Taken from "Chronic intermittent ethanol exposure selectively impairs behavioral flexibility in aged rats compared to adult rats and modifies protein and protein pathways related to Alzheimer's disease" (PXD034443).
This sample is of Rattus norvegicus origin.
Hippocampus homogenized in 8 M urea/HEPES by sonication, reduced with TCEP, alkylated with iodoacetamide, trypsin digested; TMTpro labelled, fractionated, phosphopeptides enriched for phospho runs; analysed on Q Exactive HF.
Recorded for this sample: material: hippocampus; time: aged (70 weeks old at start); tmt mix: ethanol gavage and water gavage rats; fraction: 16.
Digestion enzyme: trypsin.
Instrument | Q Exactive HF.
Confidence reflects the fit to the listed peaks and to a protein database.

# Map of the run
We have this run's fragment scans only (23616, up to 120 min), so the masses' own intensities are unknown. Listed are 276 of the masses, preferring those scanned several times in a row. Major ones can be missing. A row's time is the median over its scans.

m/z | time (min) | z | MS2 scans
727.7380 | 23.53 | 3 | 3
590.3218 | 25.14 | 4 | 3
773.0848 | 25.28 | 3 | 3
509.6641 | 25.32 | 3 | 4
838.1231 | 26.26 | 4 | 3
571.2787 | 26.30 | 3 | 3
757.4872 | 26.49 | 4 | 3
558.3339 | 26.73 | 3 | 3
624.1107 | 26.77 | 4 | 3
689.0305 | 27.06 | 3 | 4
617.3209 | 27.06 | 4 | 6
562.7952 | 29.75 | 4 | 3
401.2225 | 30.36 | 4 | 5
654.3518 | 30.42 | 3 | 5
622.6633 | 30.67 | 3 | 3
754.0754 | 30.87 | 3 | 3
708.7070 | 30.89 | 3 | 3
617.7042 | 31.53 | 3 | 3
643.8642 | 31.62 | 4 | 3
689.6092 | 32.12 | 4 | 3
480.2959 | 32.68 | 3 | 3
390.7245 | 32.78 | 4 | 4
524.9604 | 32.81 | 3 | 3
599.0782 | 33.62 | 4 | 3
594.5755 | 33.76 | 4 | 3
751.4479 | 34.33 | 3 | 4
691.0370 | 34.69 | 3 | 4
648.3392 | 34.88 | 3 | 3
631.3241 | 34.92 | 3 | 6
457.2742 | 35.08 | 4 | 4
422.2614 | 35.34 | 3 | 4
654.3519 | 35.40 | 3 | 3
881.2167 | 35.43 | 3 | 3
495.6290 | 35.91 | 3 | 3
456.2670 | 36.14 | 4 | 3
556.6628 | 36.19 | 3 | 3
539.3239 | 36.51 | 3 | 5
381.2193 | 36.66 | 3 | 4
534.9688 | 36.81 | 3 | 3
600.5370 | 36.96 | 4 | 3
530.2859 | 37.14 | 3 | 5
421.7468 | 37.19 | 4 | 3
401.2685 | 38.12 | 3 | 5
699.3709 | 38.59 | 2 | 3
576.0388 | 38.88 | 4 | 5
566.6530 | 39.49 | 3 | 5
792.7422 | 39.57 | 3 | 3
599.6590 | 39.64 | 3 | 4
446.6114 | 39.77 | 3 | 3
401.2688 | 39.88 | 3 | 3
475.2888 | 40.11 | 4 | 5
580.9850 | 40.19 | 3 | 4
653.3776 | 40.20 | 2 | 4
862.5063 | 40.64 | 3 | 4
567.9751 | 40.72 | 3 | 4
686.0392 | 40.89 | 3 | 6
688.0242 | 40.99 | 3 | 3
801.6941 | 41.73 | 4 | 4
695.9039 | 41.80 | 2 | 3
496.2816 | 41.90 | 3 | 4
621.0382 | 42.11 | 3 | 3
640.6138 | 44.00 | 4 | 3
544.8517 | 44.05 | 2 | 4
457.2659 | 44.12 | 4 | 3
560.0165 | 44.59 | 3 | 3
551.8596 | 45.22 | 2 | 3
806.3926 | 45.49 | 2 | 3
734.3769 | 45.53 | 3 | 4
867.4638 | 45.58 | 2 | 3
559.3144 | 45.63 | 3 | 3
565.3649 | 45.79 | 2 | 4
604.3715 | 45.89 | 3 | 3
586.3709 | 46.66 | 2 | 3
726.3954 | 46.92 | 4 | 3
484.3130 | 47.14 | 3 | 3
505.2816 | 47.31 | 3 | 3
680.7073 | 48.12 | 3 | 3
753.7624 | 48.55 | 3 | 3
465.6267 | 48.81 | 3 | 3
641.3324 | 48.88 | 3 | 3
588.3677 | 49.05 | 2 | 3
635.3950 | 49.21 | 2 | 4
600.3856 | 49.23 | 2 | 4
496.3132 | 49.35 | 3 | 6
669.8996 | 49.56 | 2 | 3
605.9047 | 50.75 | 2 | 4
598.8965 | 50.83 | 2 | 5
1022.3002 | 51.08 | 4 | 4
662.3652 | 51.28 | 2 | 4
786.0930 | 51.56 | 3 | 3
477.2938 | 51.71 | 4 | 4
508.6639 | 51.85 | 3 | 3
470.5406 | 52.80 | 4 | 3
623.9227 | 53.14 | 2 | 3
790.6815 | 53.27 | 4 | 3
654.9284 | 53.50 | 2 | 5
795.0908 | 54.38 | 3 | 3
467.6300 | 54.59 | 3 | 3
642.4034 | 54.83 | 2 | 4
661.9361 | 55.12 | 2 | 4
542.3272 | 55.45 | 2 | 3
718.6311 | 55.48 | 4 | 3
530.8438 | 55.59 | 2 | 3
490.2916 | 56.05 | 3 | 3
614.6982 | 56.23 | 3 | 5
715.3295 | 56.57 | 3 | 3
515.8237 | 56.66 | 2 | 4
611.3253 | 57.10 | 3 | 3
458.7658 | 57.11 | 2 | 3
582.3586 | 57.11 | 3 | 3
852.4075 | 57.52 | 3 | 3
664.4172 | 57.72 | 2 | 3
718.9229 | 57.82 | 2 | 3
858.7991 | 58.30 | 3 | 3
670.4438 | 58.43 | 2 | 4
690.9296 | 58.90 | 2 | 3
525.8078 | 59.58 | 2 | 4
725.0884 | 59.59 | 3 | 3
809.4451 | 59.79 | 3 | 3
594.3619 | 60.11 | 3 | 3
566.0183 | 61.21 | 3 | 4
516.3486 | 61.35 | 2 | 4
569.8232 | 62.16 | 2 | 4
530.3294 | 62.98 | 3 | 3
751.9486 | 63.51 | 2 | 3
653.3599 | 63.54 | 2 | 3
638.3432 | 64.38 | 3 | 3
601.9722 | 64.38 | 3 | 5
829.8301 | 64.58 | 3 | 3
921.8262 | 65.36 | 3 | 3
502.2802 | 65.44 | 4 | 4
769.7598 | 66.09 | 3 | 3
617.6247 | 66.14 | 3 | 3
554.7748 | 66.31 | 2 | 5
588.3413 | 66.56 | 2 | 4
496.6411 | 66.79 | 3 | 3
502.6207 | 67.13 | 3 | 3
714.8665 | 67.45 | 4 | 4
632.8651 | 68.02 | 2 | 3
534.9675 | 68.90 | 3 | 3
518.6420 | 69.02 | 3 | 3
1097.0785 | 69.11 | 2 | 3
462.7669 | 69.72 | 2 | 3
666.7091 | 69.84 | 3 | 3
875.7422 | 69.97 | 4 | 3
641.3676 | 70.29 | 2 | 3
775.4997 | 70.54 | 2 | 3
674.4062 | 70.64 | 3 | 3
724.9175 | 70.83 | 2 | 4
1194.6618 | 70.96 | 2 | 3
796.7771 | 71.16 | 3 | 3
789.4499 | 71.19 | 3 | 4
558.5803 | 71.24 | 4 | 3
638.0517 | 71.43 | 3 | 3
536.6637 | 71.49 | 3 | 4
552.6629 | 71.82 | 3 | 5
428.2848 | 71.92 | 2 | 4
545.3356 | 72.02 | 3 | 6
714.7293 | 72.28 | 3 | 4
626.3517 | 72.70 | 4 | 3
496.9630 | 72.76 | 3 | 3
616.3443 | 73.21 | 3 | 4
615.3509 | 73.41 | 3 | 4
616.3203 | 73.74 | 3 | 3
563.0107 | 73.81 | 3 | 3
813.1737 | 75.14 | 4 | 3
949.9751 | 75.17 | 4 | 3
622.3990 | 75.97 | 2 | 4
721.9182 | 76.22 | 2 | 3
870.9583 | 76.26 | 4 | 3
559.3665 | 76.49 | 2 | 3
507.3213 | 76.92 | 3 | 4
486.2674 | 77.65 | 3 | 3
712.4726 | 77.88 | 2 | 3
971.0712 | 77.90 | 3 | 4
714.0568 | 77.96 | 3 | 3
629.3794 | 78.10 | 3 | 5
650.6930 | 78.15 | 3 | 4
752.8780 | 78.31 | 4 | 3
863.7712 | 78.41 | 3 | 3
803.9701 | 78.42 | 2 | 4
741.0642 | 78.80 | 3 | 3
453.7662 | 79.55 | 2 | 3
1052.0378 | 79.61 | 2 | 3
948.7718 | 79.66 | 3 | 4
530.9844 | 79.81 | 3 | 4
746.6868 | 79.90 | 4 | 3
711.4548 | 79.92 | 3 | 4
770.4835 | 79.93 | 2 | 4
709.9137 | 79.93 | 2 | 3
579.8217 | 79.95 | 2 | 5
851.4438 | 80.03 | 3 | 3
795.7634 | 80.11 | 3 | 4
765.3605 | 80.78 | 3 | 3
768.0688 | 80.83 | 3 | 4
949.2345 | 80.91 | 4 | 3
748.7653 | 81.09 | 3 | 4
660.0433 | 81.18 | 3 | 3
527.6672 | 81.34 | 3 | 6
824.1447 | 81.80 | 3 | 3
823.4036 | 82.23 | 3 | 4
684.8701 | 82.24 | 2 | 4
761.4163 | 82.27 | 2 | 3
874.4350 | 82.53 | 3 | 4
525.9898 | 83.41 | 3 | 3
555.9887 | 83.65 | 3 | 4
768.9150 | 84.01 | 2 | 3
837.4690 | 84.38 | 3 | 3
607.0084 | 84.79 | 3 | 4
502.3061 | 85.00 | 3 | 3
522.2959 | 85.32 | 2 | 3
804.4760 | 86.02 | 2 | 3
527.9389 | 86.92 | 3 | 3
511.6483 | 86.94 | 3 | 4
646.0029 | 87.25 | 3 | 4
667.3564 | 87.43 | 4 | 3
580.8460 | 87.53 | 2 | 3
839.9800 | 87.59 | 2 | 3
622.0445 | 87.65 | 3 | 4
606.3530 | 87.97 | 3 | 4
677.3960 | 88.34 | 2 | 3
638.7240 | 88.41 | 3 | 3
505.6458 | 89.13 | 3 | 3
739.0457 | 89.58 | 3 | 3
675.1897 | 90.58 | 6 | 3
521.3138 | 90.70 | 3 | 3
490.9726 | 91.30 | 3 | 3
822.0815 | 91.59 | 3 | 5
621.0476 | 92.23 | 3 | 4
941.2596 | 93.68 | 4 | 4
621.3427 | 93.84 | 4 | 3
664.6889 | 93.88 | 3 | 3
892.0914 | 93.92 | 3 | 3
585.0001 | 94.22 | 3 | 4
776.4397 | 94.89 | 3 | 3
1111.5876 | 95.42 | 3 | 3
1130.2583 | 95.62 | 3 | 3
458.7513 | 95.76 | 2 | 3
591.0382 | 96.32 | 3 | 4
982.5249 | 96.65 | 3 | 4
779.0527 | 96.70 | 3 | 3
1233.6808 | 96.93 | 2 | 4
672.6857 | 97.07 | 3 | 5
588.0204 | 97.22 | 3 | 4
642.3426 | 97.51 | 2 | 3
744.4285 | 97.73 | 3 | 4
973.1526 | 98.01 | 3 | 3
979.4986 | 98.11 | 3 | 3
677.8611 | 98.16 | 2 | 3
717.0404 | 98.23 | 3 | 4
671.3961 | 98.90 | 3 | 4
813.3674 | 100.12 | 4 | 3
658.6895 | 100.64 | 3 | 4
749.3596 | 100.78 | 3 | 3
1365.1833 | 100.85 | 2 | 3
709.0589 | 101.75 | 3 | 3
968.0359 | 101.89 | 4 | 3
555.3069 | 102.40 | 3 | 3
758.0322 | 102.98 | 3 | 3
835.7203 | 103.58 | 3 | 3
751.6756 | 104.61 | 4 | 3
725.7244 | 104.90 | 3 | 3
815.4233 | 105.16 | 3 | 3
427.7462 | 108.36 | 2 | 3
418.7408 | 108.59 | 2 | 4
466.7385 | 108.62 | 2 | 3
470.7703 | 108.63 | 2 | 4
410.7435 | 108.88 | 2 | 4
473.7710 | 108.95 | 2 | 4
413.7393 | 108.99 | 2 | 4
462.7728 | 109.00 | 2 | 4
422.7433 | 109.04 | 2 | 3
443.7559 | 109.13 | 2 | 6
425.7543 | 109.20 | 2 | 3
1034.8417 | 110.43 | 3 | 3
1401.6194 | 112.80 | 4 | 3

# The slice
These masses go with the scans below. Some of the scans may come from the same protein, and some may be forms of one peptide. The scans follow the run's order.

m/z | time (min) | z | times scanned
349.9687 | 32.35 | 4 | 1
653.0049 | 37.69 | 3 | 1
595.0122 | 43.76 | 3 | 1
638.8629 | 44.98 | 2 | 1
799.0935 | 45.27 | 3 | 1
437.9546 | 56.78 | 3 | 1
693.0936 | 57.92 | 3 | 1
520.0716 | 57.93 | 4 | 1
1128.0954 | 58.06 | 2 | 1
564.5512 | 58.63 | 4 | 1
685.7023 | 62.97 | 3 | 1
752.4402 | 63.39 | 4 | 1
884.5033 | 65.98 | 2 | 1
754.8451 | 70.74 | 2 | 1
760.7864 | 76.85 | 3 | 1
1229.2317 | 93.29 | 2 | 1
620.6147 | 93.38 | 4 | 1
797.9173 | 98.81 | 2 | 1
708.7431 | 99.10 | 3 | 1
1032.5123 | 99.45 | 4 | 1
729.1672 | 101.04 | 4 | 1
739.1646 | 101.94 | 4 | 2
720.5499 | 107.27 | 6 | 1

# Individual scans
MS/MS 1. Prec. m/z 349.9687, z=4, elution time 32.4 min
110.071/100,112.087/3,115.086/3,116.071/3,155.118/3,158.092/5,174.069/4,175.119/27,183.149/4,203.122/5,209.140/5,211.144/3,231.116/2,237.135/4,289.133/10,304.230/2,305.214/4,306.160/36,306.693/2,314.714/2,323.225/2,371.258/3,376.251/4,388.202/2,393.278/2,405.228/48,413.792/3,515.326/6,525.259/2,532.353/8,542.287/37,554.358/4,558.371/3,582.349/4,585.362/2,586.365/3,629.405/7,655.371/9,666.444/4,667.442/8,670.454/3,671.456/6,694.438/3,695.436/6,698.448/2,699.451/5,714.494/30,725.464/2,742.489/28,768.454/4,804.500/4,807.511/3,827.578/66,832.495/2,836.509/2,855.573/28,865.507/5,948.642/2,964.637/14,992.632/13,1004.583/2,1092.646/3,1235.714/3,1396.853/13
Proposed peptide: (tmtpro)-ARPLLHVMR
Est. probability: 99%
Protein: ARFGEF family member 3 (Arfgef3, D3ZF86)
Peak annotations:
* 175.119 = y1
* 306.160 = y2
* 405.228 = y3
* 542.287 = y4
* 655.371 = y5
* 768.454 = y6
* 865.507 = y7
* 376.251 = b1
* 532.353 = b2
* 629.405 = b3
* 742.489 = b4
* 855.573 = b5
* 992.632 = b6
* 158.092 = y1-NH3
* 289.133 = y2-NH3
* 388.202 = y3-NH3
* 525.259 = y4-NH3
* 1004.583 = y8-NH3
* 515.326 = b2-NH3
* 306.693 = b3-NH3++
* 725.464 = b4-NH3
* 714.494 = a4
* 827.578 = a5
* 964.637 = a6
* 1396.853 = precursor
* 183.149 = PL-CO internal
* 203.122 = VM-CO internal
* 209.140 = HV-CO internal
* 211.144 = PL internal
* 231.116 = VM internal
* 237.135 = HV internal
* 110.071 = imm H
* 112.087 = imm R-NH3
* 305.214 = tag ion

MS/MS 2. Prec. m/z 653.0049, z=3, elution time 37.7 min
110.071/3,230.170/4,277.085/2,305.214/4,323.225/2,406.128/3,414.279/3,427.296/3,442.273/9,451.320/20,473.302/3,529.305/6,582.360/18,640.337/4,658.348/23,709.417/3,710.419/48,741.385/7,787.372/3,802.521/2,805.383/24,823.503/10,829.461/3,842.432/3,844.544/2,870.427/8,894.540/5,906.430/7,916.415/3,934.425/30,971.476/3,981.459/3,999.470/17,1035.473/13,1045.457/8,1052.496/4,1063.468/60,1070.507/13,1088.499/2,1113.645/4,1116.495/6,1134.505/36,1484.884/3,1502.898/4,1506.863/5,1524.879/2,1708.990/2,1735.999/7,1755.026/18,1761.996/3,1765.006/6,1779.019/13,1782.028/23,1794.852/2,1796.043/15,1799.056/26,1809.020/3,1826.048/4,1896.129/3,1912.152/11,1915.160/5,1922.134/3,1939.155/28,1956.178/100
Proposed peptide: (tmtpro)-HSEM(ox)EEAIGAMK(tmtpro)
Est. probability: 99%
Protein: Serine/threonine-protein kinase MRCK beta (Cdc42bpb, Q7TT49)
Peak annotations:
* 451.320 = y1
* 582.360 = y2
* 710.419 = y4
* 823.503 = y5
* 894.540 = y6
* 442.273 = b1
* 529.305 = b2
* 658.348 = b3
* 805.383 = b4
* 934.425 = b5
* 1063.468 = b6
* 1134.505 = b7
* 640.337 = b3-H2O
* 741.385 = b4-CH4SO
* 787.372 = b4-H2O
* 870.427 = b5-CH4SO
* 916.415 = b5-H2O
* 999.470 = b6-CH4SO
* 1045.457 = b6-H2O
* 1070.507 = b7-CH4SO
* 1116.495 = b7-H2O
* 414.279 = a1
* 906.430 = a5
* 1035.473 = a6
* 277.085 = EM(ox) internal
* 406.128 = EM(ox)E internal
* 110.071 = imm H
* 305.214 = tag ion

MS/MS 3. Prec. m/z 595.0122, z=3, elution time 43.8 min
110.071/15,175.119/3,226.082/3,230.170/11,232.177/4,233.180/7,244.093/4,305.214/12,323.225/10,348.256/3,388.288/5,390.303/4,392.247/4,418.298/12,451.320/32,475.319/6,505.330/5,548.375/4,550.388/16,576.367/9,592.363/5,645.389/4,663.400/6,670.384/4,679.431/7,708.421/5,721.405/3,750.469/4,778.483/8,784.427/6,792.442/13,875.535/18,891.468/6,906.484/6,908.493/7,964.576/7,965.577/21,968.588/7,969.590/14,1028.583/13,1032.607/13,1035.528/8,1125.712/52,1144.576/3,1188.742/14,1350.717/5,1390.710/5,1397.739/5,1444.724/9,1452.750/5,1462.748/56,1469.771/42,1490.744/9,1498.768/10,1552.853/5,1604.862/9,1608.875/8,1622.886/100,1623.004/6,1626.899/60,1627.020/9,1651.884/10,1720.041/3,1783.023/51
Proposed peptide: (tmtpro)-SLSC(cam)RPPMVK(tmtpro)
Est. probability: 90%
Protein: von Willebrand factor (Vwf, F1M957)
Peak annotations:
* 451.320 = y1
* 550.388 = y2
* 778.483 = y4
* 875.535 = y5
* 392.247 = b1
* 505.330 = b2
* 592.363 = b3
* 908.493 = b5
* 891.468 = b5-NH3
* 1783.023 = precursor
* 305.214 = tag ion
Likely interfering peptide: (tmtpro)-GITSENEAEVK(tmtpro), charge 3, m/z 595.67; its peaks: b2 475.319, b3 576.367, b4 663.400, y3 679.431, y4 750.469, b5 792.442, b6 906.484, b7 1035.528

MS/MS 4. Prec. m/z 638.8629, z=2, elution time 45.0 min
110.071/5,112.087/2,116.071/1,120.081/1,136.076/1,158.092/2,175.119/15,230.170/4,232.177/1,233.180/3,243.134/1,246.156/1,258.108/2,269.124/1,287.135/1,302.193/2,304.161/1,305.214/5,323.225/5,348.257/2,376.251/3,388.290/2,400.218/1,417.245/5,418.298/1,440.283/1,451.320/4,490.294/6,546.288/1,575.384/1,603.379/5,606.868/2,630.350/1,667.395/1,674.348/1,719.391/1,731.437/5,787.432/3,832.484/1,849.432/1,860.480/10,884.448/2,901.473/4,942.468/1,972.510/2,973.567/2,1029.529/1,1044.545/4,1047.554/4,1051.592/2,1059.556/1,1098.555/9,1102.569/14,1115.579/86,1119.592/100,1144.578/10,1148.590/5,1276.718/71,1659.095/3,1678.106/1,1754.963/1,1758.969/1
Proposed peptide: (tmtpro)-ANLQELER
Est. probability: 99%
Protein: von Willebrand factor (Vwf, F1M957)
Peak annotations:
* 175.119 = y1
* 304.161 = y2
* 417.245 = y3
* 546.288 = y4
* 674.348 = y5
* 787.432 = y6
* 901.473 = y7
* 376.251 = b1
* 490.294 = b2
* 603.379 = b3
* 731.437 = b4
* 860.480 = b5
* 973.567 = b6
* 158.092 = y1-NH3
* 287.135 = y2-NH3
* 400.218 = y3-NH3
* 884.448 = y7-NH3
* 348.257 = a1
* 575.384 = a3
* 832.484 = a5
* 630.350 = precursor-NH3++
* 1276.718 = precursor
* 112.087 = imm R-NH3
* 305.214 = tag ion

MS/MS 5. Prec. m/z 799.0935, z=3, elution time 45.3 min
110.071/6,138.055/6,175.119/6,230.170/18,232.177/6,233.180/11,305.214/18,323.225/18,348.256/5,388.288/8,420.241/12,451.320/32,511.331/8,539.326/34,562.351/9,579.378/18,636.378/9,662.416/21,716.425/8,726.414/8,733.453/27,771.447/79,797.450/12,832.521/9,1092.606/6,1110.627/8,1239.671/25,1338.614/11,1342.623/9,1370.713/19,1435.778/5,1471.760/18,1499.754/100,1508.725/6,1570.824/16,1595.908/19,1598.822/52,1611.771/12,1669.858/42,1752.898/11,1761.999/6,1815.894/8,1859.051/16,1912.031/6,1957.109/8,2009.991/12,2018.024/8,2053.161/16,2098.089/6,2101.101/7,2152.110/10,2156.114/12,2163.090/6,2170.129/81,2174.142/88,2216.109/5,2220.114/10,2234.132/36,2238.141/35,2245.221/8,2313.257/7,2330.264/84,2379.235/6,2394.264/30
Proposed peptide: (tmtpro)-DK(tmtpro)EEEMEVAM(ox)QK(tmtpro)
Est. probability: 99%
Protein: Serine/threonine-protein kinase MRCK beta (Cdc42bpb, Q7TT49)
Peak annotations:
* 451.320 = y1
* 579.378 = y2
* 726.414 = y3
* 797.450 = y4
* 420.241 = b1
* 1110.627 = b4
* 1239.671 = b5
* 1370.713 = b6
* 1499.754 = b7
* 1598.822 = b8
* 1669.858 = b9
* 562.351 = y2-NH3
* 662.416 = y3-CH4SO
* 733.453 = y4-CH4SO
* 832.521 = y5-CH4SO
* 1092.606 = y7-CH4SO
* 1912.031 = y11-CH4SO
* 1752.898 = b10-CH4SO
* 1471.760 = a7
* 1570.824 = a8
* 305.214 = tag ion

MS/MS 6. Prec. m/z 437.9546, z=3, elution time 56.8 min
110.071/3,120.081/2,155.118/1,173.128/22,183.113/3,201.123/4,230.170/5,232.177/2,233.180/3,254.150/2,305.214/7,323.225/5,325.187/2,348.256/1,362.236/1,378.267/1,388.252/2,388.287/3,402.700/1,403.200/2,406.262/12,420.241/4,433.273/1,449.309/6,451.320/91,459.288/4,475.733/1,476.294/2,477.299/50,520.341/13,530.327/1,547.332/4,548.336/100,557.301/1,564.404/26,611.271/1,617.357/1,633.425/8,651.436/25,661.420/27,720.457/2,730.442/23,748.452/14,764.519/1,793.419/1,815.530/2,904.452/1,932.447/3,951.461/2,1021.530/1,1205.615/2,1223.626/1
Proposed peptide: (tmtpro)-TAALSLK(tmtpro)
Est. probability: 99%
Protein: ARFGEF family member 3 (Arfgef3, D3ZF86)
Peak annotations:
* 451.320 = y1
* 564.404 = y2
* 651.436 = y3
* 764.519 = y4
* 406.262 = b1
* 477.299 = b2
* 548.336 = b3
* 661.420 = b4
* 748.452 = b5
* 633.425 = y3-H2O
* 459.288 = b2-H2O
* 530.327 = b3-H2O
* 730.442 = b5-H2O
* 378.267 = a1
* 449.309 = a2
* 520.341 = a3
* 720.457 = a5
* 173.128 = LS-CO internal
* 183.113 = LS-H2O internal
* 201.123 = LS internal
* 305.214 = tag ion

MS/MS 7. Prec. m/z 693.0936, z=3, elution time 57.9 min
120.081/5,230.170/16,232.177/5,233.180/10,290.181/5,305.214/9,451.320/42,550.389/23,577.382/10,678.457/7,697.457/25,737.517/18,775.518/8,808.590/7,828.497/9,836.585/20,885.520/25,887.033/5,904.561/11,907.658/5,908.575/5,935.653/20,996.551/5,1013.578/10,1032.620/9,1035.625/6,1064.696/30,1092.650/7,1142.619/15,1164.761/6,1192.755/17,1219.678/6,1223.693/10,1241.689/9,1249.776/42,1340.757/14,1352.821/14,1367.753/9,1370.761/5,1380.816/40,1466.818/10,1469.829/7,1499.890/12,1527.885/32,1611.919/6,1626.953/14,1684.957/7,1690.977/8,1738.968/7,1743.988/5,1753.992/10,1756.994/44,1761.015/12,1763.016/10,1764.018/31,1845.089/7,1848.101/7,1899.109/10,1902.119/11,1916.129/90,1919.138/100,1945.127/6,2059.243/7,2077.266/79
Proposed peptide: (tmtpro)-K(tmtpro)VVEQGMFVK(tmtpro)
Est. probability: 99%
Protein: Ubiquitin carboxyl-terminal hydrolase 15 (Usp15, Q9R085)
Peak annotations:
* 451.320 = y1
* 550.389 = y2
* 697.457 = y3
* 828.497 = y4
* 885.520 = y5
* 1013.578 = y6
* 1142.619 = y7
* 1241.689 = y8
* 1340.757 = y9
* 737.517 = b1
* 836.585 = b2
* 935.653 = b3
* 1064.696 = b4
* 1192.755 = b5
* 1249.776 = b6
* 1380.816 = b7
* 1527.885 = b8
* 1626.953 = b9
* 996.551 = y6-NH3
* 808.590 = a2
* 907.658 = a3
* 1164.761 = a5
* 1352.821 = a7
* 1499.890 = a8
* 2077.266 = precursor
* 120.081 = imm F
* 305.214 = tag ion

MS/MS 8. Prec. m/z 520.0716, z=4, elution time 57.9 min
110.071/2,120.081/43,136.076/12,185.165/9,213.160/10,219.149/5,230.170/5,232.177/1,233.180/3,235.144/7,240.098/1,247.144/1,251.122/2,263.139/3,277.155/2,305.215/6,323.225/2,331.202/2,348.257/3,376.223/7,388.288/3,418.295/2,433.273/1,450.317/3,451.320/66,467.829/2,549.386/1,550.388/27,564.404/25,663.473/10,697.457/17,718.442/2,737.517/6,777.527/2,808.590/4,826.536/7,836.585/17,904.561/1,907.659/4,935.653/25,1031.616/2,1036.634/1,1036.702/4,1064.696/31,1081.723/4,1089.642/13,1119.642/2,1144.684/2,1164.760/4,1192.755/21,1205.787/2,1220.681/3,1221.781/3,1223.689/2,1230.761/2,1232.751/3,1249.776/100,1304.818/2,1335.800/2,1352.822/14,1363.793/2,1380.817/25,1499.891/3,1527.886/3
The same neutral mass as scan 7, in a different charge state and at about the same time. Shared peaks include scan 7's b4, b5, b6, b7, b8, y1, y2 and y3.
Proposed peptide: (tmtpro)-K(tmtpro)VVEQGMFVK(tmtpro)
Est. probability: 99%
Protein: Ubiquitin carboxyl-terminal hydrolase 15 (Usp15, Q9R085)
Peak annotations:
* 451.320 = y1
* 550.388 = y2
* 697.457 = y3
* 737.517 = b1
* 836.585 = b2
* 935.653 = b3
* 1064.696 = b4
* 1192.755 = b5
* 1249.776 = b6
* 1380.817 = b7
* 1527.886 = b8
* 1232.751 = b6-NH3
* 1363.793 = b7-NH3
* 808.590 = a2
* 907.659 = a3
* 1036.702 = a4
* 1164.760 = a5
* 1221.781 = a6
* 1352.822 = a7
* 1499.891 = a8
* 219.149 = FV-CO internal
* 247.144 = FV internal
* 120.081 = imm F
* 305.215 = tag ion

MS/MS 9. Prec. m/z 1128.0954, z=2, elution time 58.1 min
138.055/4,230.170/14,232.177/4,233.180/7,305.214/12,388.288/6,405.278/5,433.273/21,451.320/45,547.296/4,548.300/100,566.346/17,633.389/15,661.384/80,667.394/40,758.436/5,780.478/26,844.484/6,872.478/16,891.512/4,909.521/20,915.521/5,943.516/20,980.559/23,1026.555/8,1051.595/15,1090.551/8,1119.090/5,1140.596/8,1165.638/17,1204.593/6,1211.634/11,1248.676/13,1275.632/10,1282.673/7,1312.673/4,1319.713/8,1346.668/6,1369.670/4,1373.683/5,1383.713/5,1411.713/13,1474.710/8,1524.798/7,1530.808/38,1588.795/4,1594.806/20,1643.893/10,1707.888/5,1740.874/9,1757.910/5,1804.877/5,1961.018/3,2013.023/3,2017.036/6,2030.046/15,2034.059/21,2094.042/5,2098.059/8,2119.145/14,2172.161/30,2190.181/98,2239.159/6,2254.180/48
Proposed peptide: (tmtpro)-QDLPNAM(ox)NAAEITDK(tmtpro)
Est. probability: 99%
Protein: ADP-ribosylation factor 1 (Arf1, P84079) (or a close relative)
Peak annotations:
* 451.320 = y1
* 566.346 = y2
* 667.394 = y3
* 780.478 = y4
* 909.521 = y5
* 980.559 = y6
* 1051.595 = y7
* 1165.638 = y8
* 1312.673 = y9
* 1383.713 = y10
* 1594.806 = y12
* 1707.888 = y13
* 433.273 = b1
* 548.300 = b2
* 661.384 = b3
* 758.436 = b4
* 872.478 = b5
* 943.516 = b6
* 1090.551 = b7
* 1204.593 = b8
* 1275.632 = b9
* 1346.668 = b10
* 1588.795 = b12
* 1804.877 = b14
* 891.512 = y5-H2O
* 1248.676 = y9-CH4SO
* 1319.713 = y10-CH4SO
* 1530.808 = y12-CH4SO
* 1643.893 = y13-CH4SO
* 1026.555 = b7-CH4SO
* 1140.596 = b8-CH4SO
* 1211.634 = b9-CH4SO
* 1282.673 = b10-CH4SO
* 1411.713 = b11-CH4SO
* 1524.798 = b12-CH4SO
* 1740.874 = b14-CH4SO
* 405.278 = a1
* 633.389 = a3
* 844.484 = a5
* 915.521 = a6
* 1119.090 = precursor-H2O++
* 305.214 = tag ion

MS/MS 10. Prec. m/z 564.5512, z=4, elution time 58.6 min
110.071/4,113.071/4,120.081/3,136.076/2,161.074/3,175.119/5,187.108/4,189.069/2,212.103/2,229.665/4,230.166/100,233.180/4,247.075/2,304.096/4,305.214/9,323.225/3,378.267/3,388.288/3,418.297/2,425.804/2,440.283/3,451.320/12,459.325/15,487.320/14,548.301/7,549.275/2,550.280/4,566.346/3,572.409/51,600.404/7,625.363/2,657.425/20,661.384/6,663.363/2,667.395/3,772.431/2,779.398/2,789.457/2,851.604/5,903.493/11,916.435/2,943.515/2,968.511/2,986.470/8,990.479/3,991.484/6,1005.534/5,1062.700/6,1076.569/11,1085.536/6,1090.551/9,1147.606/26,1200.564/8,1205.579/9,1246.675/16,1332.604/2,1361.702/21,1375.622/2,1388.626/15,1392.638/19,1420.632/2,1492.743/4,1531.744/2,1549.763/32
Same neutral mass as scan 9, at another charge. Shared peaks include scan 9's b2, b3, b6, b7, y1, y2 and y3.
Proposed peptide: (tmtpro)-QDLPNAM(ox)NAAEITDK(tmtpro)
Est. probability: 90%
Protein: ADP-ribosylation factor 1 (Arf1, P84079) (or a close relative)
Peak annotations:
* 451.320 = y1
* 566.346 = y2
* 667.395 = y3
* 548.301 = b2
* 661.384 = b3
* 943.515 = b6
* 1090.551 = b7
* 305.214 = tag ion

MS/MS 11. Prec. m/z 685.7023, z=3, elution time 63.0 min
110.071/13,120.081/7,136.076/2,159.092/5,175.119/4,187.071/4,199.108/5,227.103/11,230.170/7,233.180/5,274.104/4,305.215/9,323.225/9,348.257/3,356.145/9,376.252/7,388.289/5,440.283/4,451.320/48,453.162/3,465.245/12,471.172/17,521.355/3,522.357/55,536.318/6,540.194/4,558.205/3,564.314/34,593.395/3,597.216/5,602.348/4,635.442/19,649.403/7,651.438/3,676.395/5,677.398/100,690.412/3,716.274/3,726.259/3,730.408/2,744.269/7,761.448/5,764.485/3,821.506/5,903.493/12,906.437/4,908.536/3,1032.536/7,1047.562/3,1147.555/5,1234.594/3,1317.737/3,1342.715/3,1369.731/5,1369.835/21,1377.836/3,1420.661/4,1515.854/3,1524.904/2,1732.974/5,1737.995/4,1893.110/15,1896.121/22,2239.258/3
Proposed peptide: (tmtpro)-C(cam)VLPEEDSGELAK(tmtpro)
Est. probability: 99%
Protein: Serine-threonine kinase receptor-associated protein (Strap, Q5XIG8)
Peak annotations:
* 451.320 = y1
* 522.357 = y2
* 635.442 = y3
* 764.485 = y4
* 821.506 = y5
* 908.536 = y6
* 465.245 = b1
* 564.314 = b2
* 677.398 = b3
* 903.493 = b5
* 1032.536 = b6
* 1147.555 = b7
* 1234.594 = b8
* 1420.661 = b10
* 536.318 = a2
* 649.403 = a3
* 187.071 = GE internal
* 199.108 = PE-CO internal
* 227.103 = PE internal
* 274.104 = SGE internal
* 356.145 = PEE internal
* 471.172 = PEED internal
* 558.205 = PEEDS internal
* 305.215 = tag ion

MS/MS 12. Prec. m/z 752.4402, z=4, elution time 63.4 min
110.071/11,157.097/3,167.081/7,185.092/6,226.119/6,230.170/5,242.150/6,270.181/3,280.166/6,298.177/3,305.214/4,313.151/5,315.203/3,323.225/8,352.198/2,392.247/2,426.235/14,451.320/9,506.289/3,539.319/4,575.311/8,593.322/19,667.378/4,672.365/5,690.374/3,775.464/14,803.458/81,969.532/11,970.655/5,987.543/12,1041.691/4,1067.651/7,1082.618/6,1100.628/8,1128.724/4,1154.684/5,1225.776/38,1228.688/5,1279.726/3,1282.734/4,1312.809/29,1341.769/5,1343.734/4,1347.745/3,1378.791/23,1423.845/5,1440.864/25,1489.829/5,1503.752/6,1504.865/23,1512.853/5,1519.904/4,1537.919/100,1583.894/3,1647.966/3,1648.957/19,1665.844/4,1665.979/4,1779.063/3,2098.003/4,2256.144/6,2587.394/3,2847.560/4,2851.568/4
Proposed peptide: (tmtpro)-SNSPLPSIQLQPQSPSASK(tmtpro)K(tmtpro)
Est. probability: 99%
Protein: Protocadherin 1 (Pcdh1, A0A8I5XVV3)
Peak annotations:
* 451.320 = y1
* 970.655 = y3
* 1041.691 = y4
* 1128.724 = y5
* 1225.776 = y6
* 1312.809 = y7
* 1440.864 = y8
* 1537.919 = y9
* 1665.979 = y10
* 1779.063 = y11
* 392.247 = b1
* 506.289 = b2
* 593.322 = b3
* 690.374 = b4
* 803.458 = b5
* 987.543 = b7
* 1100.628 = b8
* 1228.688 = b9
* 1341.769 = b10
* 1423.845 = y8-NH3
* 1519.904 = y9-H2O
* 1647.966 = y10-H2O
* 1648.957 = y10-NH3
* 575.311 = b3-H2O
* 672.365 = b4-H2O
* 969.532 = b7-H2O
* 1082.618 = b8-H2O
* 775.464 = a5
* 157.097 = SP-CO internal
* 167.081 = SP-H2O internal
* 185.092 = SP internal
* 226.119 = QP internal
* 242.150 = IQ internal
* 280.166 = SPL-H2O internal
* 298.177 = SPL internal
* 313.151 = PQS internal
* 426.235 = PSIQ internal
* 539.319 = PSIQL internal
* 667.378 = PSIQLQ internal
* 305.214 = tag ion

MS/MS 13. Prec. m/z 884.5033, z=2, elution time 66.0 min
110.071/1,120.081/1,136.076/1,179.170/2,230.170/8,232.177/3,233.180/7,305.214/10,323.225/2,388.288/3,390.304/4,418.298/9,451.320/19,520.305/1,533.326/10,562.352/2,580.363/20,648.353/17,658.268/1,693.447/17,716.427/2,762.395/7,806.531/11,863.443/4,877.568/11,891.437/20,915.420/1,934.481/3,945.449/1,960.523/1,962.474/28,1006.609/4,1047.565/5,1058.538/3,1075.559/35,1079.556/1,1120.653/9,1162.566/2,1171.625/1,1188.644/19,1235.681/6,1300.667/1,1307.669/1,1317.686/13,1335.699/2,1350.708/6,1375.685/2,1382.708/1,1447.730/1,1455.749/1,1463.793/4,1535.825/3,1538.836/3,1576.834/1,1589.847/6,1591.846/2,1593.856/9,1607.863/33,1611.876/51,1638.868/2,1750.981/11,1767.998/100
Proposed peptide: (tmtpro)-LDDNEALIEK(tmtpro)
Est. probability: 99%
Protein: Signal recognition particle subunit SRP54 (Srp54, Q6AYB5)
Peak annotations:
* 451.320 = y1
* 580.363 = y2
* 693.447 = y3
* 806.531 = y4
* 877.568 = y5
* 1006.609 = y6
* 1120.653 = y7
* 1235.681 = y8
* 1350.708 = y9
* 418.298 = b1
* 533.326 = b2
* 648.353 = b3
* 762.395 = b4
* 891.437 = b5
* 962.474 = b6
* 1075.559 = b7
* 1188.644 = b8
* 1317.686 = b9
* 562.352 = y2-H2O
* 945.449 = b6-NH3
* 1058.538 = b7-NH3
* 1171.625 = b8-NH3
* 1300.667 = b9-NH3
* 390.304 = a1
* 863.443 = a5
* 934.481 = a6
* 1047.565 = a7
* 1767.998 = precursor
* 305.214 = tag ion

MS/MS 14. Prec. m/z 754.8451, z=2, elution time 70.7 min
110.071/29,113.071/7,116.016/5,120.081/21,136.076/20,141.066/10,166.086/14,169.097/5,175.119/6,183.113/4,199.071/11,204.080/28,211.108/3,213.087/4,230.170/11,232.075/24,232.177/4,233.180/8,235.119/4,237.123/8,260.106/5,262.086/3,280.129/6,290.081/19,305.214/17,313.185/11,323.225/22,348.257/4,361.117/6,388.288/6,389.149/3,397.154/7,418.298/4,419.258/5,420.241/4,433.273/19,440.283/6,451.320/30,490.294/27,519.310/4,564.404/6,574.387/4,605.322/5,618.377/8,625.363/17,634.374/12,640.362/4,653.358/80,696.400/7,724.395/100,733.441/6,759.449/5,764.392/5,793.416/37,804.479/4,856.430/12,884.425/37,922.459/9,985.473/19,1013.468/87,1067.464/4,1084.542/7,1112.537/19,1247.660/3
Proposed peptide: (tmtpro)-QGYAC(cam)EVC(cam)AF
Est. probability: 99%
Protein: Serine/threonine-protein kinase MRCK beta (Cdc42bpb, Q7TT49)
Peak annotations:
* 166.086 = y1
* 237.123 = y2
* 397.154 = y3
* 433.273 = b1
* 490.294 = b2
* 653.358 = b3
* 724.395 = b4
* 884.425 = b5
* 1013.468 = b6
* 1112.537 = b7
* 625.363 = a3
* 696.400 = a4
* 856.430 = a5
* 985.473 = a6
* 1084.542 = a7
* 204.080 = AC(cam)-CO internal
* 232.075 = AC(cam) internal
* 260.106 = VC(cam) internal
* 262.086 = C(cam)E-CO internal
* 290.081 = C(cam)E internal
* 361.117 = AC(cam)E internal
* 389.149 = C(cam)EV internal
* 120.081 = imm F
* 136.076 = imm Y
* 305.214 = tag ion

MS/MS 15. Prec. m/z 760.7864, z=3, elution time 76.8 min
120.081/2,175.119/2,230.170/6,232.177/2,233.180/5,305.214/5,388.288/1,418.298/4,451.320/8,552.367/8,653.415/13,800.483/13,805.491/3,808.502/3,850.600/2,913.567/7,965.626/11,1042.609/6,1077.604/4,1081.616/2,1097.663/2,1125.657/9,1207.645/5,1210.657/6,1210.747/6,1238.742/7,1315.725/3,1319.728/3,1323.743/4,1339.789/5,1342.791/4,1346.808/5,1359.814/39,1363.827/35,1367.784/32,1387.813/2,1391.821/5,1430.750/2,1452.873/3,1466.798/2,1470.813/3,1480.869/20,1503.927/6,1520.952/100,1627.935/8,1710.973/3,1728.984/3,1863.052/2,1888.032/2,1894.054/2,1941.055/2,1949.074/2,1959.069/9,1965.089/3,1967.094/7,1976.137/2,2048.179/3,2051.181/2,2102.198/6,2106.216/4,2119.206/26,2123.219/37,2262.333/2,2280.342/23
Proposed peptide: (tmtpro)-LK(tmtpro)DC(cam)IELFTTK(tmtpro)
Est. probability: 99%
Protein: Ubiquitin carboxyl-terminal hydrolase 15 (Usp15, Q9R085)
Peak annotations:
* 451.320 = y1
* 552.367 = y2
* 653.415 = y3
* 800.483 = y4
* 913.567 = y5
* 1042.609 = y6
* 1315.725 = y8
* 1430.750 = y9
* 1863.052 = y10
* 418.298 = b1
* 850.600 = b2
* 965.626 = b3
* 1125.657 = b4
* 1238.742 = b5
* 1367.784 = b6
* 1480.869 = b7
* 1627.935 = b8
* 1728.984 = b9
* 1710.973 = b9-H2O
* 1097.663 = a4
* 1210.747 = a5
* 1339.789 = a6
* 1452.873 = a7
* 2280.342 = precursor
* 120.081 = imm F
* 305.214 = tag ion

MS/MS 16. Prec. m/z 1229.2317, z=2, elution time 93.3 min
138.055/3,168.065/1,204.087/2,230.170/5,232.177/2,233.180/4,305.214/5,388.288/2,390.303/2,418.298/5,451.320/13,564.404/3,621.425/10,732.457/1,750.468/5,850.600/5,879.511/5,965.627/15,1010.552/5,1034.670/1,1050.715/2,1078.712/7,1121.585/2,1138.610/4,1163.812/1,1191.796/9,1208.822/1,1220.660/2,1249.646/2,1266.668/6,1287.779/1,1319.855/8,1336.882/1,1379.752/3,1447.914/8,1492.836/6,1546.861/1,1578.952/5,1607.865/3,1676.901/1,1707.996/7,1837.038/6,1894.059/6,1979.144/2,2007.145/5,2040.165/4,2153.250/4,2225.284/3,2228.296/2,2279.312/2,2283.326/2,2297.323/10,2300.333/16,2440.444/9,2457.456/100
Proposed peptide: (tmtpro)-IK(tmtpro)DLLQQMEEGLK(tmtpro)
Est. probability: 99%
Protein: LanC like glutathione S-transferase 2 (Lancl2, A0ABK0LJ32)
Peak annotations:
* 451.320 = y1
* 564.404 = y2
* 621.425 = y3
* 750.468 = y4
* 879.511 = y5
* 1010.552 = y6
* 1138.610 = y7
* 1266.668 = y8
* 1379.752 = y9
* 1492.836 = y10
* 1607.865 = y11
* 2040.165 = y12
* 418.298 = b1
* 850.600 = b2
* 965.627 = b3
* 1078.712 = b4
* 1191.796 = b5
* 1319.855 = b6
* 1447.914 = b7
* 1578.952 = b8
* 1707.996 = b9
* 1837.038 = b10
* 1894.059 = b11
* 2007.145 = b12
* 732.457 = y4-H2O
* 1121.585 = y7-NH3
* 1249.646 = y8-NH3
* 390.303 = a1
* 1050.715 = a4
* 1979.144 = a12
* 2457.456 = precursor
* 305.214 = tag ion

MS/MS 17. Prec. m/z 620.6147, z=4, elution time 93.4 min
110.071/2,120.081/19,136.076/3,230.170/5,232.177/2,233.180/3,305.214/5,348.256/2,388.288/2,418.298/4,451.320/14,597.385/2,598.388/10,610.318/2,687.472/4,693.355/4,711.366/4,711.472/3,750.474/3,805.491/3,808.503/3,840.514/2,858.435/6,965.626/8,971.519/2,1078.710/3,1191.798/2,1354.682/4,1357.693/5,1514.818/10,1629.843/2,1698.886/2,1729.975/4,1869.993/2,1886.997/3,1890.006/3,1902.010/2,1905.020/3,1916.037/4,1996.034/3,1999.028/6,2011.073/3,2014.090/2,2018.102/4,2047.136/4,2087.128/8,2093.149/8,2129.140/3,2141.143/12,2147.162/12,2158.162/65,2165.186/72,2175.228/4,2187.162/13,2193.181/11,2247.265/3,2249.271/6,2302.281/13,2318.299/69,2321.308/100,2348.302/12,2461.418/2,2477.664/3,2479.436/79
Proposed peptide: (tmtpro)-IK(tmtpro)DLLQQMEEGLK(tmtpro) plus a sodium ion in place of a proton (+21.982 Da), site not determined
Est. probability: 40%
Protein: LanC like glutathione S-transferase 2 (Lancl2, A0ABK0LJ32), if the peptide is right
Peak annotations:
* 451.320 = y1
* 750.474 = y4
* 1514.818 = y10
* 1629.843 = y11
* 418.298 = b1
* 965.626 = b3
* 1078.710 = b4
* 1191.798 = b5
* 1729.975 = b9
* 1916.037 = b11
* 2479.436 = precursor
* 305.214 = tag ion

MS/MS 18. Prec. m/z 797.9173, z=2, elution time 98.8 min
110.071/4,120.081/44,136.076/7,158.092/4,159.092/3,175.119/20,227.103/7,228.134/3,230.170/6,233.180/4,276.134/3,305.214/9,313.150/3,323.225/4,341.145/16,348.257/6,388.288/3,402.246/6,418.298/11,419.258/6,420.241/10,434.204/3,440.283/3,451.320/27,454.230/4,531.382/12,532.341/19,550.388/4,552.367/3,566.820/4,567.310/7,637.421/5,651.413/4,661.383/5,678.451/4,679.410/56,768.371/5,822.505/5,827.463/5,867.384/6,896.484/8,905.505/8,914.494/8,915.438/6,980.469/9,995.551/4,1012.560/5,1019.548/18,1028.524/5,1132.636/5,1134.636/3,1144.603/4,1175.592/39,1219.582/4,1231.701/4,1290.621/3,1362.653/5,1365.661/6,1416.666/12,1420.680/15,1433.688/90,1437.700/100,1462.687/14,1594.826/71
Proposed peptide: (tmtpro)-DFLFSVMFER
Est. probability: 99%
Protein: Calcium uptake protein 2, mitochondrial (Micu2, F1LMJ8)
Peak annotations:
* 175.119 = y1
* 768.371 = y6
* 915.438 = y7
* 1028.524 = y8
* 1175.592 = y9
* 420.241 = b1
* 567.310 = b2
* 827.463 = b4
* 914.494 = b5
* 1144.603 = b7
* 158.092 = y1-NH3
* 434.204 = y3-NH3
* 896.484 = b5-H2O
* 995.551 = b6-H2O
* 1594.826 = precursor
* 120.081 = imm F
* 305.214 = tag ion

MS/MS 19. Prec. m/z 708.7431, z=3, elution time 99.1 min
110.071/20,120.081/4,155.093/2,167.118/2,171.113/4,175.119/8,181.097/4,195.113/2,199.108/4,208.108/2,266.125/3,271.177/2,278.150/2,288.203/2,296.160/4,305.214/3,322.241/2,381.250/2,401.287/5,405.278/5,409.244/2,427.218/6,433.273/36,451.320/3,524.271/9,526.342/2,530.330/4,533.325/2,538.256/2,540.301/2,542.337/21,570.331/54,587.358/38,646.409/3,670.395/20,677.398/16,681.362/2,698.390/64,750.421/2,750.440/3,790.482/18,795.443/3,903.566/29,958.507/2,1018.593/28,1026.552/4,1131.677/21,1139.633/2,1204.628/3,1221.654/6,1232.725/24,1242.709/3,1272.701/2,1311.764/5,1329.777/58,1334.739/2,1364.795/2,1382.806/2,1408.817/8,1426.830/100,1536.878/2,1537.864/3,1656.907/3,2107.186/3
Proposed peptide: (tmtpro)-QHQPPTLDLLFELLR
Est. probability: 99%
Protein: ARFGEF family member 3 (Arfgef3, D3ZF86)
Peak annotations:
* 175.119 = y1
* 288.203 = y2
* 401.287 = y3
* 530.330 = y4
* 677.398 = y5
* 790.482 = y6
* 903.566 = y7
* 1018.593 = y8
* 1131.677 = y9
* 1232.725 = y10
* 1329.777 = y11
* 1426.830 = y12
* 433.273 = b1
* 570.331 = b2
* 698.390 = b3
* 795.443 = b4
* 1221.654 = b8
* 1334.739 = b9
* 271.177 = y2-NH3
* 1311.764 = y11-H2O
* 1408.817 = y12-H2O
* 1536.878 = y13-H2O
* 1537.864 = y13-NH3
* 681.362 = b3-NH3
* 1204.628 = b8-NH3
* 405.278 = a1
* 542.337 = a2
* 670.395 = a3
* 167.118 = PP-CO internal
* 171.113 = PT-CO internal
* 181.097 = PT-H2O internal
* 195.113 = PP internal
* 199.108 = PT internal
* 266.125 = HQ internal
* 278.150 = PPT-H2O internal
* 296.160 = PPT internal
* 409.244 = PPTL internal
* 427.218 = PTLD internal
* 524.271 = PPTLD internal
* 540.301 = PTLDL internal
* 110.071 = imm H
* 120.081 = imm F
* 305.214 = tag ion

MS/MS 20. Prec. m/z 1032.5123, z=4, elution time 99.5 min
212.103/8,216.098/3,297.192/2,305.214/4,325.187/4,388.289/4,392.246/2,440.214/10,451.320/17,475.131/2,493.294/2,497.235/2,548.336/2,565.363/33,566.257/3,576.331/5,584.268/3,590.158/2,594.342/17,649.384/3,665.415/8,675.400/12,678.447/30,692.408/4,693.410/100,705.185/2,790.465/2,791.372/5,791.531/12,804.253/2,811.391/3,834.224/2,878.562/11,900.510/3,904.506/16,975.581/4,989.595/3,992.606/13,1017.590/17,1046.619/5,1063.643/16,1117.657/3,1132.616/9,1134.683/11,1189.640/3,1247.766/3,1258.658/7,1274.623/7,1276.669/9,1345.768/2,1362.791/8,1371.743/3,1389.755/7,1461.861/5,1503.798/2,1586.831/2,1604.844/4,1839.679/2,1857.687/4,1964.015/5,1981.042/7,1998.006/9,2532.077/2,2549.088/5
Proposed peptide: (tmtpro)-STTVPNIDGSLNTEEDDDEDDVVDLAANSLLNK(tmtpro)
Est. probability: 99%
Protein: ATP-dependent RNA helicase DDX25 (Ddx25, Q9QY16)
Peak annotations:
* 451.320 = y1
* 565.363 = y2
* 678.447 = y3
* 791.531 = y4
* 878.562 = y5
* 992.606 = y6
* 1063.643 = y7
* 1134.683 = y8
* 1247.766 = y9
* 1362.791 = y10
* 1461.861 = y11
* 392.246 = b1
* 493.294 = b2
* 594.342 = b3
* 693.410 = b4
* 790.465 = b5
* 904.506 = b6
* 1017.590 = b7
* 1132.616 = b8
* 1189.640 = b9
* 1276.669 = b10
* 1389.755 = b11
* 1503.798 = b12
* 1604.844 = b13
* 548.336 = y2-NH3
* 975.581 = y6-NH3
* 1046.619 = y7-NH3
* 1117.657 = y8-NH3
* 1345.768 = y10-NH3
* 576.331 = b3-H2O
* 675.400 = b4-H2O
* 1258.658 = b10-H2O
* 1371.743 = b11-H2O
* 1586.831 = b13-H2O
* 2549.088 = b21-H2O
* 665.415 = a4
* 989.595 = a7
* 212.103 = PN internal
* 216.098 = NT internal
* 325.187 = PNI internal
* 440.214 = PNID internal
* 475.131 = EDDD internal
* 497.235 = PNIDG internal
* 584.268 = PNIDGS internal
* 305.214 = tag ion

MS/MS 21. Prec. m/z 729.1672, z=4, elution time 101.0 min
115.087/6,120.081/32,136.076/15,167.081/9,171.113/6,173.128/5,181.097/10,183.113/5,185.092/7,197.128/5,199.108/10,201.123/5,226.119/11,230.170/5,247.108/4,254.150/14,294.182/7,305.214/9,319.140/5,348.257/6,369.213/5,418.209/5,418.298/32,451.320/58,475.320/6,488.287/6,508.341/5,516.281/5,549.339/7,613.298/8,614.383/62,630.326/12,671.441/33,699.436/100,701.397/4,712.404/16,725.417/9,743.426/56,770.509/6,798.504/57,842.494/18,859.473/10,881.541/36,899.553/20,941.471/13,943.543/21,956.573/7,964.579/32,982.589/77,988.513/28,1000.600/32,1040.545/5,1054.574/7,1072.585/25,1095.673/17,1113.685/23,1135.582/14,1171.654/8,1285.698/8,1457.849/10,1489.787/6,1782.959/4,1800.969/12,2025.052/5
Proposed peptide: (tmtpro)-LGE(-h2o)IVTTIPTIGFNVETVEYK(tmtpro)
Est. probability: 90%
Protein: ADP-ribosylation factor 1 (Arf1, P84079) (or a close relative)
Peak annotations:
* 451.320 = y1
* 614.383 = y2
* 743.426 = y3
* 842.494 = y4
* 943.543 = y5
* 1072.585 = y6
* 1171.654 = y7
* 1285.698 = y8
* 1489.787 = y10
* 1800.969 = y13
* 418.298 = b1
* 475.320 = b2
* 699.436 = b4
* 798.504 = b5
* 899.553 = b6
* 1000.600 = b7
* 1113.685 = b8
* 725.417 = y3-H2O
* 1054.574 = y6-H2O
* 1782.959 = y13-H2O
* 881.541 = b6-H2O
* 982.589 = b7-H2O
* 1095.673 = b8-H2O
* 671.441 = a4
* 770.509 = a5
* 171.113 = IG internal
* 173.128 = VT-CO internal
* 181.097 = PT-H2O internal
* 183.113 = VT-H2O internal
* 199.108 = PT internal
* 201.123 = VT internal
* 319.140 = GFN internal
* 369.213 = PTIG internal
* 418.209 = GFNV internal
* 516.281 = PTIGF internal
* 630.326 = PTIGFN internal
* 120.081 = imm F
* 136.076 = imm Y
* 305.214 = tag ion

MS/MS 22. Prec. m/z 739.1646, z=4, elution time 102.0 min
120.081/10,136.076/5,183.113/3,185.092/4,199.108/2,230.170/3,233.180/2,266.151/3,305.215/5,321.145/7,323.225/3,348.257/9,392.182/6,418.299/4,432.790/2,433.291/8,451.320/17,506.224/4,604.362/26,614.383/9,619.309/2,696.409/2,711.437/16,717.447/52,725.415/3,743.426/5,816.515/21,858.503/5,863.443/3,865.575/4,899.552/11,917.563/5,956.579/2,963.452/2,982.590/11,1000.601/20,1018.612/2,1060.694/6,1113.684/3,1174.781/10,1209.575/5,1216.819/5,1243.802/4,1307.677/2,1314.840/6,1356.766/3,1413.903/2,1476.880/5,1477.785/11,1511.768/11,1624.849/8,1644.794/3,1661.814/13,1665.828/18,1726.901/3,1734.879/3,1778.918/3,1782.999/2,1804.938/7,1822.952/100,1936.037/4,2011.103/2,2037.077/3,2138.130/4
Against scan 21, this peptide measures about 39.99 Da heavier. Recurring here: scan 21's b1, y1, y2 and y3.
Proposed peptide: (tmtpro)-LGEIVTTIPTIGFNVETVEYK(tmtpro) with a sodium ion in place of a proton (+21.982 Da) (unlocalised)
Est. probability: 90%
Protein: ADP-ribosylation factor 1 (Arf1, P84079) (or a close relative)
Peak annotations:
* 451.320 = y1
* 614.383 = y2
* 743.426 = y3
* 1307.677 = y8
* 1511.768 = y10
* 1624.849 = y11
* 1822.952 = y13
* 1936.037 = y14
* 2037.077 = y15
* 2138.130 = y16
* 418.299 = b1
* 604.362 = b3
* 717.447 = b4
* 816.515 = b5
* 917.563 = b6
* 1018.612 = b7
* 2011.103 = b16
* 725.415 = y3-H2O
* 1804.938 = y13-H2O
* 899.552 = b6-H2O
* 1000.601 = b7-H2O
* 1113.684 = b8-H2O
* 199.108 = PT internal
* 392.182 = VEY internal
* 120.081 = imm F
* 136.076 = imm Y
* 305.215 = tag ion

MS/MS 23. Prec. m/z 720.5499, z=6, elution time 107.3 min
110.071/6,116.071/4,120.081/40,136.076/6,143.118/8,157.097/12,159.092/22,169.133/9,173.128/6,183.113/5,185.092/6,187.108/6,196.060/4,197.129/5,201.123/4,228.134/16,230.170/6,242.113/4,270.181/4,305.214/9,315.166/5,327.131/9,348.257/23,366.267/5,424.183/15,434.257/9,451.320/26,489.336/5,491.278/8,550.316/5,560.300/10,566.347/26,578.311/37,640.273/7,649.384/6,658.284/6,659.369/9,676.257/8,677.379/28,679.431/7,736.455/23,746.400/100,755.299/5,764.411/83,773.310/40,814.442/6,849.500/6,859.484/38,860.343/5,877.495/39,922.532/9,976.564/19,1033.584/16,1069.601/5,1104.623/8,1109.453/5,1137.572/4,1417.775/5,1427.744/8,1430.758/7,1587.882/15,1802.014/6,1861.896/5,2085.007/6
Proposed peptide: unknown

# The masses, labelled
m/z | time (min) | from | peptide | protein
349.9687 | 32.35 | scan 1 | (tmtpro)-ARPLLHVMR | Arfgef3
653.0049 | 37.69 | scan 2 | (tmtpro)-HSEM(ox)EEAIGAMK(tmtpro) | Cdc42bpb
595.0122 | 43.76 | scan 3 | (tmtpro)-SLSC(cam)RPPMVK(tmtpro) | Vwf
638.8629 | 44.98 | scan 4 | (tmtpro)-ANLQELER | Vwf
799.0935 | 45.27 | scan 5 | (tmtpro)-DK(tmtpro)EEEMEVAM(ox)QK(tmtpro) | Cdc42bpb
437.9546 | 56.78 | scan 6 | (tmtpro)-TAALSLK(tmtpro) | Arfgef3
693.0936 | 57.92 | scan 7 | (tmtpro)-K(tmtpro)VVEQGMFVK(tmtpro) | Usp15
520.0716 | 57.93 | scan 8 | (tmtpro)-K(tmtpro)VVEQGMFVK(tmtpro) | Usp15
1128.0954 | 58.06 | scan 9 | (tmtpro)-QDLPNAM(ox)NAAEITDK(tmtpro) | Arf1 (or a close relative)
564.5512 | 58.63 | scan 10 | (tmtpro)-QDLPNAM(ox)NAAEITDK(tmtpro) | Arf1 (or a close relative)
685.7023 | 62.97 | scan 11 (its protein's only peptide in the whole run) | (tmtpro)-C(cam)VLPEEDSGELAK(tmtpro) | Strap (rests on one peptide)
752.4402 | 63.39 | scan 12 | (tmtpro)-SNSPLPSIQLQPQSPSASK(tmtpro)K(tmtpro) | Pcdh1
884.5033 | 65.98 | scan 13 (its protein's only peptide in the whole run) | (tmtpro)-LDDNEALIEK(tmtpro) | Srp54 (rests on one peptide)
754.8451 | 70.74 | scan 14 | (tmtpro)-QGYAC(cam)EVC(cam)AF | Cdc42bpb
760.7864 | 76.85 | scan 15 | (tmtpro)-LK(tmtpro)DC(cam)IELFTTK(tmtpro) | Usp15
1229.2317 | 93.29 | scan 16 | (tmtpro)-IK(tmtpro)DLLQQMEEGLK(tmtpro) | Lancl2
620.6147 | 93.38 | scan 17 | (tmtpro)-IK(tmtpro)DLLQQMEEGLK(tmtpro) and a sodium ion in place of a proton (+21.982 Da), position not fixed by the fragments (only a guess) | Lancl2, if the peptide is right
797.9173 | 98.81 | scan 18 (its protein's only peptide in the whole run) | (tmtpro)-DFLFSVMFER | Micu2 (rests on one peptide)
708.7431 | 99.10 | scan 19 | (tmtpro)-QHQPPTLDLLFELLR | Arfgef3
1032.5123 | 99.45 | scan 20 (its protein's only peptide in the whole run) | (tmtpro)-STTVPNIDGSLNTEEDDDEDDVVDLAANSLLNK(tmtpro) | Ddx25 (rests on one peptide)
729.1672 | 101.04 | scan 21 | (tmtpro)-LGE(-h2o)IVTTIPTIGFNVETVEYK(tmtpro) | Arf1 (or a close relative)
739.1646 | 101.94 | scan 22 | (tmtpro)-LGEIVTTIPTIGFNVETVEYK(tmtpro) + a sodium ion in place of a proton (+21.982 Da) (site open) | Arf1 (or a close relative)
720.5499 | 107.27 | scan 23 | unassigned | -

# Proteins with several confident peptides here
- Scans 1, 6 and 19: 3 peptides of ARFGEF family member 3 (Arfgef3, D3ZF86). These scans cover residues 616-622, 1157-1165 and 1431-1445 of its 2135 residues.
- Scans 2, 5 and 14: 3 peptides of Serine/threonine-protein kinase MRCK beta (Cdc42bpb, Q7TT49). These scans cover residues 600-611, 748-759 and 1053-1062 of its 1713 residues.
- Scans 3 and 4: 2 peptides of von Willebrand factor (Vwf, F1M957). These scans cover residues 764-773 and 1634-1641 of its 2812 residues.
- Scans 7, 8 and 15: 2 peptides of Ubiquitin carboxyl-terminal hydrolase 15 (Usp15, Q9R085). These scans cover residues 116-125 and 759-769 of its 952 residues.
- Scans 9, 10, 21 and 22: 2 peptides of ADP-ribosylation factor 1 (Arf1, P84079). These scans cover residues 39-59 and 128-142 of its 181 residues. Each could also come from a close relative.